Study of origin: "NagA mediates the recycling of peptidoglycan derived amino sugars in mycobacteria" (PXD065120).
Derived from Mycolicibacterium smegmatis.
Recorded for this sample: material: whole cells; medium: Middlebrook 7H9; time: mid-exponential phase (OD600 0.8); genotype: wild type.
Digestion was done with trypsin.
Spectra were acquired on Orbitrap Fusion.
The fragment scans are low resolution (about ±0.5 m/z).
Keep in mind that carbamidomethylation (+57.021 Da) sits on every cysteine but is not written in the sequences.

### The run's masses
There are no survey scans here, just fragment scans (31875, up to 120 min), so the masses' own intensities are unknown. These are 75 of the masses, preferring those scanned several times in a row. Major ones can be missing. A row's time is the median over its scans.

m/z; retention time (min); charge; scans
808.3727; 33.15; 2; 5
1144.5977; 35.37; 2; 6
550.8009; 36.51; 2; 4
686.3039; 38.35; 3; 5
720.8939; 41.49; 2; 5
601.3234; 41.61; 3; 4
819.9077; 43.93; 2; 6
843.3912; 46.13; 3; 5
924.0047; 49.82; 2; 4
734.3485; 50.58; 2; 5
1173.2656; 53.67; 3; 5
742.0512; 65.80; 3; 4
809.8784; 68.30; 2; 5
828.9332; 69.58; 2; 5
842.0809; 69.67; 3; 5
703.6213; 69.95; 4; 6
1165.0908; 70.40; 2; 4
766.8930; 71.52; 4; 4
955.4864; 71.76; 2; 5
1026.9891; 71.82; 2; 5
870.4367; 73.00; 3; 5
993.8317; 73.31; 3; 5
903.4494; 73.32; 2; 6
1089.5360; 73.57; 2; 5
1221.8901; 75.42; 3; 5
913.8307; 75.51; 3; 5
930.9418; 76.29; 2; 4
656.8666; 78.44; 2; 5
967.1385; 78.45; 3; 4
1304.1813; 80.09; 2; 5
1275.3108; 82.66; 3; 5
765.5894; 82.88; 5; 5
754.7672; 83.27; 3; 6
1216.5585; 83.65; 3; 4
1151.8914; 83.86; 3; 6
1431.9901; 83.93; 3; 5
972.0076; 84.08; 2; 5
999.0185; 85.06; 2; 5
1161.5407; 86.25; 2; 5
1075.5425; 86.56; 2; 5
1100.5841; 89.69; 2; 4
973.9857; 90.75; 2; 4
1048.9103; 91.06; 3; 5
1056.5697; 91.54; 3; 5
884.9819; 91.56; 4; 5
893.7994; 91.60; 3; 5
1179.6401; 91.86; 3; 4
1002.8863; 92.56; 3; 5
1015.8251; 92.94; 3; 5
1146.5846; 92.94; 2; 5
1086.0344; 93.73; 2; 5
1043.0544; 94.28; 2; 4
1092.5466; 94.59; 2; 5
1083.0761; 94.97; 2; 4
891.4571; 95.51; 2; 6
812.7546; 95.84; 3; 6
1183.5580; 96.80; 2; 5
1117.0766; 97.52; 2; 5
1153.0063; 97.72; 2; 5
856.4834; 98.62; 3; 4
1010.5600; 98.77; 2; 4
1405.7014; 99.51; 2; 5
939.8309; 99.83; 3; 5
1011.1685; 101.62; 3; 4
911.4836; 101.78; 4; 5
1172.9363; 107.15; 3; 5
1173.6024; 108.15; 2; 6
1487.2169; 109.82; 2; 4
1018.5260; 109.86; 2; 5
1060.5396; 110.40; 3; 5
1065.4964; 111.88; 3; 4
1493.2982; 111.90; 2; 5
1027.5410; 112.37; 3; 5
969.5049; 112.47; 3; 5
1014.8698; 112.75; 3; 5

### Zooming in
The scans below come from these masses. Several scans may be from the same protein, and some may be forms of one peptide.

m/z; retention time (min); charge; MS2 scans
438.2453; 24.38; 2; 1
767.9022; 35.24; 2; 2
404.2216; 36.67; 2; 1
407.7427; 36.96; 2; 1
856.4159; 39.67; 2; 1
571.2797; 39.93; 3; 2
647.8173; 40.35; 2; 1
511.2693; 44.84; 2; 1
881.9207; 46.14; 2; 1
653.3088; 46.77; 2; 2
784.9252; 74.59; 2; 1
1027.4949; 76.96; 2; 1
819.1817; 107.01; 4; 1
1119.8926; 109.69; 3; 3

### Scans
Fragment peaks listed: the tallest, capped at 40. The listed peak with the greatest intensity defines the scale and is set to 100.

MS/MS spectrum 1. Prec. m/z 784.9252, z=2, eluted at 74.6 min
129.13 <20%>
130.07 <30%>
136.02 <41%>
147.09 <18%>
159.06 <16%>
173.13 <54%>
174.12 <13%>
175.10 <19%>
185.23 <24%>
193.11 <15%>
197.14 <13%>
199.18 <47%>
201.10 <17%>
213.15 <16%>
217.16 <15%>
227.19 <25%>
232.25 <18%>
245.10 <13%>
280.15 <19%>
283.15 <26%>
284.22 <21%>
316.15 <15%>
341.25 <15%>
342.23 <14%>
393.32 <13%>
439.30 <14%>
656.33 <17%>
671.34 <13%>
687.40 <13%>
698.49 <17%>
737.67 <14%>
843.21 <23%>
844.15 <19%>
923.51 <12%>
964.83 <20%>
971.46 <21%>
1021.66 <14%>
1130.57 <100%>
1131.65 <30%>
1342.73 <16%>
Peak assignments: 1130.57 = y10+ | 199.18 = a2+ | 1131.65 = y10+ M+1 | 227.19 = b2+ | 175.10 = y1+ | 1342.73 = y12+ | 439.30 = b4+ | 687.40 = y6+
Peptide: EPVIPFAQPNSLTR [0.90]

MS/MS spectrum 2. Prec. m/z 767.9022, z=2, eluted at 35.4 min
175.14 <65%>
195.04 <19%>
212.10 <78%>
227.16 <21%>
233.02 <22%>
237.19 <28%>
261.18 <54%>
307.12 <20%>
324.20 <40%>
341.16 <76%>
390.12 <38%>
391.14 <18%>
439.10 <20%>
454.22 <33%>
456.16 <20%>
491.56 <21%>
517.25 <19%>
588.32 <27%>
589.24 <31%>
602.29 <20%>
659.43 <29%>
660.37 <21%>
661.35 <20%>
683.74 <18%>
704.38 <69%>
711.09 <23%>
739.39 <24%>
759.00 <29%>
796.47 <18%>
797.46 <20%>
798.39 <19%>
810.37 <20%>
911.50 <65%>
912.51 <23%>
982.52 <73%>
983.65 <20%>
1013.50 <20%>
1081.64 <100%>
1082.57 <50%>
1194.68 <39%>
Peak assignments: 1081.64 = y10+ | 212.10 = b2+ | 341.16 = b3+ | 982.52 = y9+ | 911.50 = y8+ | 175.14 = y1+ | 1082.57 = y10+ M+1 | 324.20 = b3-NH3+ | 1194.68 = y11+ | 454.22 = b4+ | 759.00 = parent-H2O++ | 739.39 = y6+ | 711.09 = y13++ | 912.51 = y8+ M+1 | 456.16 = y8++ | 602.29 = y5+ | 983.65 = y9+ M+1 | 810.37 = y7+ | 195.04 = b2-NH3+ | 796.47 = b8+
Peptide: NPEIVATAHAQLDR [0.99]

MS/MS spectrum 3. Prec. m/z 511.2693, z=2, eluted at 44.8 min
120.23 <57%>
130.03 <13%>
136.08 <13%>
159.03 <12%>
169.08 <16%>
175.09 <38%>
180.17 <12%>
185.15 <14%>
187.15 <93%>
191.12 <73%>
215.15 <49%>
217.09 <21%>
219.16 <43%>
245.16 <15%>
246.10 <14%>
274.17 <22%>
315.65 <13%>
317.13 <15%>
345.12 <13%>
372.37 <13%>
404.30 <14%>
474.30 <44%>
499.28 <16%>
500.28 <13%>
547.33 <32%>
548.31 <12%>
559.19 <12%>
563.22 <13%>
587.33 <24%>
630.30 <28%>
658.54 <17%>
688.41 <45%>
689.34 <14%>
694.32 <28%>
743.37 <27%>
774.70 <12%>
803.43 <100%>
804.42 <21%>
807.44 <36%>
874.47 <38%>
Peak assignments: 803.43 = y7+ | 191.12 = a2+ | 688.41 = y6+ | 474.30 = y4+ | 219.16 = b2+ | 175.09 = y1+ | 874.47 = y8+ | 587.33 = y5+ | 274.17 = y2+ | 804.42 = y7+ M+1 | 317.13 = b3-NH3+ | 689.34 = y6+ M+1 | 548.31 = b5+
Peptide: FADTLAEVR [0.99]

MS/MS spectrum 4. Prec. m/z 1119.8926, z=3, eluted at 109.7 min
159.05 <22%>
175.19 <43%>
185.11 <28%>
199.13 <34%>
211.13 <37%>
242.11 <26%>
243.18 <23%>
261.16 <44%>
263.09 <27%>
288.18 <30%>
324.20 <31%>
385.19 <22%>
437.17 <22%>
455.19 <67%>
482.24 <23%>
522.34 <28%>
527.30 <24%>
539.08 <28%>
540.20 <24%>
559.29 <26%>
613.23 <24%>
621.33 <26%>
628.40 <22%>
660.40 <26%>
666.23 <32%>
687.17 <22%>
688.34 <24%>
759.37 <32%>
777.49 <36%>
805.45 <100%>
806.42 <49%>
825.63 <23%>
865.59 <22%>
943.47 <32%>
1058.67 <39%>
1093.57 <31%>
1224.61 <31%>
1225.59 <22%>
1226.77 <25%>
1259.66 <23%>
Peak assignments: 805.45 = b7+ | 806.42 = b7+ M+1 | 175.19 = y1+ | 1058.67 = y11+ | 211.13 = b2-NH3+ | 759.37 = y8+ | 943.47 = y10+ | 559.29 = b5+ | 688.34 = y7+ or b6-H2O+ | 1259.66 = b11+ | 687.17 = b12++
Peptide: RASEDFVPLEDLLQPTMDEIDAIASQGGIAR [0.90]

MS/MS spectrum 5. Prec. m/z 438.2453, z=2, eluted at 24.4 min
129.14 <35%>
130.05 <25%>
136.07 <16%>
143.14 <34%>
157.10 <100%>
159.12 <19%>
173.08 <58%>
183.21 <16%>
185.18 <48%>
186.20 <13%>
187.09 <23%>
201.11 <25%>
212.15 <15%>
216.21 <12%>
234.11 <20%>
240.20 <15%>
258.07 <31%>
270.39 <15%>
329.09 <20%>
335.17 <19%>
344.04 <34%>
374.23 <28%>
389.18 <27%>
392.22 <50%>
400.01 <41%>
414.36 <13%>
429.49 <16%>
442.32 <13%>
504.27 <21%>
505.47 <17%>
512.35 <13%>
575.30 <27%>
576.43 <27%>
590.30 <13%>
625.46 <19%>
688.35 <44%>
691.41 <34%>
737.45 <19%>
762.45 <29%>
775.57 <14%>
Peak assignments: 157.10 = a2+ | 392.22 = y4+ | 185.18 = b2+ | 129.14 = y1-H2O+ | 691.41 = y7+ | 762.45 = y8+ | 374.23 = y4-H2O+ | 234.11 = y2+ | 335.17 = y3+ | 429.49 = parent-H2O++ | 216.21 = y2-H2O+
Peptide: LADAIGTSK [0.99]

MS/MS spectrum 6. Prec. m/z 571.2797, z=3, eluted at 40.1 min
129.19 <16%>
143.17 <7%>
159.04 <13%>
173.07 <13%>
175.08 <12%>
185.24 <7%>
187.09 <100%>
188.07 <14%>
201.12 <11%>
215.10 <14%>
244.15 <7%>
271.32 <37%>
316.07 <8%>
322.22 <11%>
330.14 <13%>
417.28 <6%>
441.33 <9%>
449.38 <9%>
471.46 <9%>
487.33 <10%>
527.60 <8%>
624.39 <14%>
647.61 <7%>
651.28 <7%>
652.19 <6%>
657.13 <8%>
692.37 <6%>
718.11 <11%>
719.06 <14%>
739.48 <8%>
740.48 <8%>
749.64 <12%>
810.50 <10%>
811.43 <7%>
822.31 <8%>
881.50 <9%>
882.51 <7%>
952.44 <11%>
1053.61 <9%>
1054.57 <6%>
Peak assignments: 187.09 = a2+ | 215.10 = b2+ | 624.39 = y5+ | 330.14 = b3+ | 175.08 = y1+ | 749.64 = y14++ | 201.12 = b4++ | 952.44 = y9+ | 487.33 = y4+ | 810.50 = y7+ | 1053.61 = y10+ | 881.50 = y8+ | 441.33 = y8++ | 739.48 = y6+ | 527.60 = y10++ | 244.15 = y4++ | 1054.57 = y10+ M+1
Peptide: TLDAEETAAADHALQR [0.99]

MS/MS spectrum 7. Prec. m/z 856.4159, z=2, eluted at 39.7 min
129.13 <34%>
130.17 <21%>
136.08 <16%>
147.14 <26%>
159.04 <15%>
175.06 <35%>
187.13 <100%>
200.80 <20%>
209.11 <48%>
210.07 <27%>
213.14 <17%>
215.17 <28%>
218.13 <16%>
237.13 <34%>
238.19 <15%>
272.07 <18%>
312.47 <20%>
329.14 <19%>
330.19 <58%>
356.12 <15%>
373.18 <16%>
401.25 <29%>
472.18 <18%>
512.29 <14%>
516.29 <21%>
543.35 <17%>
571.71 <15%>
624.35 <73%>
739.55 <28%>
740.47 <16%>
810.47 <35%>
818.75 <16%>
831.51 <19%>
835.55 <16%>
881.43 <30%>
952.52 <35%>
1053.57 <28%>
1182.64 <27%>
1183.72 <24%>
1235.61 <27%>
Same neutral mass as scan 6, in a different charge state and at about the same time. Recurring here: scan 6's b3+, y1+, y5+, y6+, y7+, y8+, y9+ and y10+.
Peak assignments: 187.13 = a2+ | 624.35 = y5+ | 330.19 = b3+ | 952.52 = y9+ | 175.06 = y1+ | 810.47 = y7+ | 881.43 = y8+ | 401.25 = b4+ | 1053.57 = y10+ | 739.55 = y6+ | 215.17 = b2+ | 1182.64 = y11+ | 1183.72 = y11+ M+1 | 831.51 = b8+ | 740.47 = y6+ M+1 | 373.18 = a4+ | 512.29 = b5-H2O+
Peptide: TLDAEETAAADHALQR [0.99]

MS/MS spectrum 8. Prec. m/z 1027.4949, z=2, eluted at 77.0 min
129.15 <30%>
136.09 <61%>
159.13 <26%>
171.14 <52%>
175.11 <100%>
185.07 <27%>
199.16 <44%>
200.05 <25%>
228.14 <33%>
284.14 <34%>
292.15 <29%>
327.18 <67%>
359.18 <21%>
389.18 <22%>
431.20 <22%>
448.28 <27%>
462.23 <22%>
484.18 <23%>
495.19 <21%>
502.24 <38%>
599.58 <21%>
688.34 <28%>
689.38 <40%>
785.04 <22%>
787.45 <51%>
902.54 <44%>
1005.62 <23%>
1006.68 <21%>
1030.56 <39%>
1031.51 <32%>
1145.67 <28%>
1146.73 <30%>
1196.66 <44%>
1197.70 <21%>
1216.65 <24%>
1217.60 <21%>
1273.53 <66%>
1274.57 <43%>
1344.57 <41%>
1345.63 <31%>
Peak assignments: 175.11 = y1+ | 327.18 = b3+ | 1273.53 = y13+ | 136.09 = Y immonium | 171.14 = a2+ | 787.45 = y7+ | 902.54 = y8+ | 199.16 = b2+ | 1274.57 = y13+ M+1 | 1344.57 = y14+ | 1030.56 = y10+ | 502.24 = y4+ | 1031.51 = y10+ M+1 | 1345.63 = y14+ M+1 | 688.34 = y6+ | 1145.67 = y11+ | 1216.65 = y12+ | 484.18 = y4-H2O+ | 389.18 = y3+ | 462.23 = a4+ | 1217.60 = y12+ M+1
Peptide: VVQYGYAGADGADVADIVDR [0.99]

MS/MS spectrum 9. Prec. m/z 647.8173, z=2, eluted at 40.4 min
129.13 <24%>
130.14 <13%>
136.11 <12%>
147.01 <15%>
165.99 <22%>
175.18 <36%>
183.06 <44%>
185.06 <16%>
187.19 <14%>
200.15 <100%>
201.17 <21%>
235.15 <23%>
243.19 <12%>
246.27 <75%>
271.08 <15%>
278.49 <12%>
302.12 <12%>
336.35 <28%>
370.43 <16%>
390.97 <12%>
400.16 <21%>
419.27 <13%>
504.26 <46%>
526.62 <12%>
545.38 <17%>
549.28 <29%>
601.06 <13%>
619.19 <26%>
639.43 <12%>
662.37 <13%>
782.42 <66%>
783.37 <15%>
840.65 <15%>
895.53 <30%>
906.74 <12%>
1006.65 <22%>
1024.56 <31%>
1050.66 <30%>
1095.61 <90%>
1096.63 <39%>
Peak assignments: 200.15 = b2+ | 1095.61 = y9+ | 782.42 = y6+ | 504.26 = y4+ | 183.06 = b2-NH3+ | 1096.63 = y9+ M+1 | 175.18 = y1+ | 1024.56 = y8+ | 895.53 = y7+ | 400.16 = b4+ | 271.08 = b3+ | 783.37 = y6+ M+1 | 243.19 = a3+ | 136.11 = Y immonium
Peptide: AQAEIYDVTER [0.99]

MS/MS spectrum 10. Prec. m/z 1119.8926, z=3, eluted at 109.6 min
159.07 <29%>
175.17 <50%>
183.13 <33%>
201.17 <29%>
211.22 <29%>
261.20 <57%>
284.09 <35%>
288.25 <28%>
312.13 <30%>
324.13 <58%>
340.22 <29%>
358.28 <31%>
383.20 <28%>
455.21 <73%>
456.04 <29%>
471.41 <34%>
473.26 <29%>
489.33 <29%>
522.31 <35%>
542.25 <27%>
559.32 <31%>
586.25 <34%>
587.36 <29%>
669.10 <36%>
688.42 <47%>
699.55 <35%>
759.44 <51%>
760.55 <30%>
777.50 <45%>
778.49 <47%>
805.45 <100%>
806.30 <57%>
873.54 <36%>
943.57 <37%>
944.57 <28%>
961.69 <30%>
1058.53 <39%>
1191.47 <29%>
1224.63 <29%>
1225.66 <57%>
The same precursor as scan 4 and at about the same time. Shared peaks include scan 4's b5+, b7+, y1+, y8+, y10+ and y11+.
Peak assignments: 805.45 = b7+ | 806.30 = b7+ M+1 | 759.44 = y8+ | 175.17 = y1+ | 688.42 = y7+ | 1058.53 = y11+ | 943.57 = y10+ | 559.32 = b5+ | 760.55 = y8+ M+1 | 473.26 = y5+ | 211.22 = b2-NH3+ | 944.57 = y10+ M+1 | 542.25 = b5-NH3+
Peptide: RASEDFVPLEDLLQPTMDEIDAIASQGGIAR [0.90]

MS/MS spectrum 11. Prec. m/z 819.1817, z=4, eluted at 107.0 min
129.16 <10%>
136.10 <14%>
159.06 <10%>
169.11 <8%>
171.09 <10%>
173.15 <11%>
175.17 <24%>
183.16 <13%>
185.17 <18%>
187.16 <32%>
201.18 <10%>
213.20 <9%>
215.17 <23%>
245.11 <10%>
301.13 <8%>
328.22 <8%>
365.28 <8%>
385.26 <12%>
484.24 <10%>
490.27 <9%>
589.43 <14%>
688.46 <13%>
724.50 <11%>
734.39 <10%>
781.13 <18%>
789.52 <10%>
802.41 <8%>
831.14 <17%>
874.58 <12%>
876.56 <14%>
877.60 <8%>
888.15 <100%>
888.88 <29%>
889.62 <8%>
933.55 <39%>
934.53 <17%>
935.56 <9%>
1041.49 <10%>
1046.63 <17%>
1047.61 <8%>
Peak assignments: 888.15 = b18++ | 933.55 = y9+ | 187.16 = a2+ | 175.17 = y1+ | 215.17 = b2+ | 781.13 = b24+++ | 831.14 = b17++ | 934.53 = y9+ M+1 | 1046.63 = y10+ | 589.43 = y5+ | 876.56 = y8+ | 688.46 = y6+ | 385.26 = b4+ | 484.24 = b5+ | 789.52 = y7+ | 734.39 = b7+ | 490.27 = y4+ | 1047.61 = y10+ M+1 | 328.22 = b3+ | 877.60 = y8+ M+1 | 802.41 = b16++
Peptide: DVLGVLHPGEHGSTFGGNPLATAIGSTVVAMLR [0.99]

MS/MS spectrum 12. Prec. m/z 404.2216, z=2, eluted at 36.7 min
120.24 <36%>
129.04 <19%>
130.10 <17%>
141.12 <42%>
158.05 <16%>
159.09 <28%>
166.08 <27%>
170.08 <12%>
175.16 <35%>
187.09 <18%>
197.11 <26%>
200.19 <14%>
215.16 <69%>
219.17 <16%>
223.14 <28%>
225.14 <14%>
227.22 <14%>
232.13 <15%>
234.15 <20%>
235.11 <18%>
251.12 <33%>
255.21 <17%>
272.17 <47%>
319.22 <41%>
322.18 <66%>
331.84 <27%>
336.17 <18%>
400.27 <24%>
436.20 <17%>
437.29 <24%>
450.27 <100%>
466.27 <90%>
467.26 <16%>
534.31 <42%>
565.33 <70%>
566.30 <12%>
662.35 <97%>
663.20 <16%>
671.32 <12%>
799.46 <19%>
Peak assignments: 466.27 = y4+ | 565.33 = y5+ | 215.16 = a2+ | 319.22 = y3+ | 120.24 = F immonium | 175.16 = y1+ | 467.26 = y4+ M+1 | 158.05 = y1-NH3+ | 232.13 = y2+ | 225.14 = b2-H2O+ | 566.30 = y5+ M+1
Peptide: ELVFSGR [0.99]

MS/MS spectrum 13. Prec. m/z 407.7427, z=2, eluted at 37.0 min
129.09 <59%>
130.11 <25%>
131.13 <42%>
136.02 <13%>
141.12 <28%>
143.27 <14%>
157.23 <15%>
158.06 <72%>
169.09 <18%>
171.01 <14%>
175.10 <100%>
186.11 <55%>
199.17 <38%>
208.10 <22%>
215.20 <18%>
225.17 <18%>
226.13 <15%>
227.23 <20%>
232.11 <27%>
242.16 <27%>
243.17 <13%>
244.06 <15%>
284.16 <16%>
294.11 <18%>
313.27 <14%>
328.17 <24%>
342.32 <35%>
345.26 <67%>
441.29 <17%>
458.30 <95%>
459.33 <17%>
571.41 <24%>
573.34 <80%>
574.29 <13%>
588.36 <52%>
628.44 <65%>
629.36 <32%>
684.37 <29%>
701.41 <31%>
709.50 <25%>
Peak assignments: 175.10 = y1+ | 458.30 = y4+ | 573.34 = y5+ | 345.26 = y3+ | 701.41 = y6+ | 684.37 = y6-NH3+ | 242.16 = b2+ | 232.11 = y2+ | 328.17 = y3-NH3+ | 225.17 = b2-NH3+ | 441.29 = y4-NH3+ | 459.33 = y4+ M+1 | 574.29 = y5+ M+1
Peptide: LQDLIGR [0.99]

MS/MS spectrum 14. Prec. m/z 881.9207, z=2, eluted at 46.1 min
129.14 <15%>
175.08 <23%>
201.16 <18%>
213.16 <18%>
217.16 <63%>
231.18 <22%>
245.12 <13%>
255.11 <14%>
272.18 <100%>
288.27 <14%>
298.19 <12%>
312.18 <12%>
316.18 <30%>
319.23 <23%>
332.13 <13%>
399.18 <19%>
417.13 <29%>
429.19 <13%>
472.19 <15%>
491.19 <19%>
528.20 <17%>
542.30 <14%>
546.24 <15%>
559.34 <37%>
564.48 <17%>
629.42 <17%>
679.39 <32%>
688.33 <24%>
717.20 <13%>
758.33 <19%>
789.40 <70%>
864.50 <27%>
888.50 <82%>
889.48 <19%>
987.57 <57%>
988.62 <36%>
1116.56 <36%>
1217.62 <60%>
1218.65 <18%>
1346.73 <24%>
Peak assignments: 272.18 = y2+ | 888.50 = y8+ | 789.40 = y7+ | 217.16 = b2+ | 1217.62 = y11+ | 987.57 = y9+ | 559.34 = y5+ | 1116.56 = y10+ | 988.62 = y9+ M+1 | 316.18 = b3+ | 417.13 = b4+ | 688.33 = y6+ | 1346.73 = y12+ | 175.08 = y1+ | 399.18 = b4-H2O+ | 889.48 = y8+ M+1 | 758.33 = b7-H2O+ | 1218.65 = y11+ M+1 | 528.20 = b5-H2O+ | 629.42 = b6-H2O+ | 546.24 = b5+ | 472.19 = y4+ | 255.11 = y2-NH3+ | 288.27 = a3+ | 542.30 = y5-NH3+ | 298.19 = b3-H2O+
Peptide: TDVTETEVVTESAEPR [0.99]

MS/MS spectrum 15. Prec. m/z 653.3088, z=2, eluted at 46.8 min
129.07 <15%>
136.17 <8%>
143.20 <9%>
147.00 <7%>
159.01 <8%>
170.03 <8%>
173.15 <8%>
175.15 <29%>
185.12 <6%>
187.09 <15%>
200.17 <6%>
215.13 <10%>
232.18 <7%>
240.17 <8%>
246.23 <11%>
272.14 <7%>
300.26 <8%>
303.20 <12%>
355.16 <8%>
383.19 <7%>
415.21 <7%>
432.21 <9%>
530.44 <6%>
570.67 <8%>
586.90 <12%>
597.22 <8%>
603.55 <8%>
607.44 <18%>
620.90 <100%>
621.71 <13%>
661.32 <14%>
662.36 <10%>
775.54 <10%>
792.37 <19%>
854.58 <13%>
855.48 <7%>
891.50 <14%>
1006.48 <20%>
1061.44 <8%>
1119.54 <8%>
Peak assignments: 175.15 = y1+ | 1006.48 = y8+ | 792.37 = y6+ | 187.09 = b2+ | 891.50 = y7+ | 661.32 = y5+ | 303.20 = y2+ | 432.21 = y3+ | 1119.54 = y9+ | 159.01 = a2+ | 300.26 = b3+ | 272.14 = a3+
Peptide: VSLDVMNDEQR [0.99]

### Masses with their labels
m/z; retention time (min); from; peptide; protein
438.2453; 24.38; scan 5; LADAIGTSK; echA17
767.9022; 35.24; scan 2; NPEIVATAHAQLDR; ornithine aminotransferase (I7G3X8)
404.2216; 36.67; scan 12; ELVFSGR; echA17
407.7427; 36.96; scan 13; LQDLIGR; ornithine aminotransferase (I7G3X8)
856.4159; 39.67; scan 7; TLDAEETAAADHALQR; echA17
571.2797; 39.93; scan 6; TLDAEETAAADHALQR; echA17
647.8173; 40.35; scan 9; AQAEIYDVTER; dnaB
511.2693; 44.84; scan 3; FADTLAEVR; ornithine aminotransferase (I7G3X8)
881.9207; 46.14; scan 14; TDVTETEVVTESAEPR; rpsI
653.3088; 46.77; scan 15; VSLDVMNDEQR; Iron-sulfur cluster carrier protein (A0R2D0)
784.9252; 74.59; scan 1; EPVIPFAQPNSLTR; Iron-sulfur cluster carrier protein (A0R2D0)
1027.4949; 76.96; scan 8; VVQYGYAGADGADVADIVDR; dnaB
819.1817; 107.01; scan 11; DVLGVLHPGEHGSTFGGNPLATAIGSTVVAMLR; ornithine aminotransferase (I7G3X8)
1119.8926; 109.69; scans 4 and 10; RASEDFVPLEDLLQPTMDEIDAIASQGGIAR; dnaB

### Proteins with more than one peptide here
- Scans 1 and 15: 2 peptides of Iron-sulfur cluster carrier protein (MSMEG_5068, A0R2D0). These scans cover residues 80-90 and 103-116 of its 379 residues.
- Scans 2, 3, 11 and 13: 4 peptides of ornithine aminotransferase (MSMEI_1378, I7G3X8). These scans cover residues 85-98, 299-331, 350-356 and 421-429 of its 430 residues.
- Scans 4, 8, 9 and 10: 3 peptides of Replicative DNA helicase (dnaB, I7FPC4). These scans cover residues 144-205 of its 1027 residues.
- Scans 5, 6, 7 and 12: 3 peptides of Probable enoyl-CoA hydratase EchA17 (echA17, I7FF54). These scans cover residues 75-90, 151-159 and 162-168 of its 235 residues.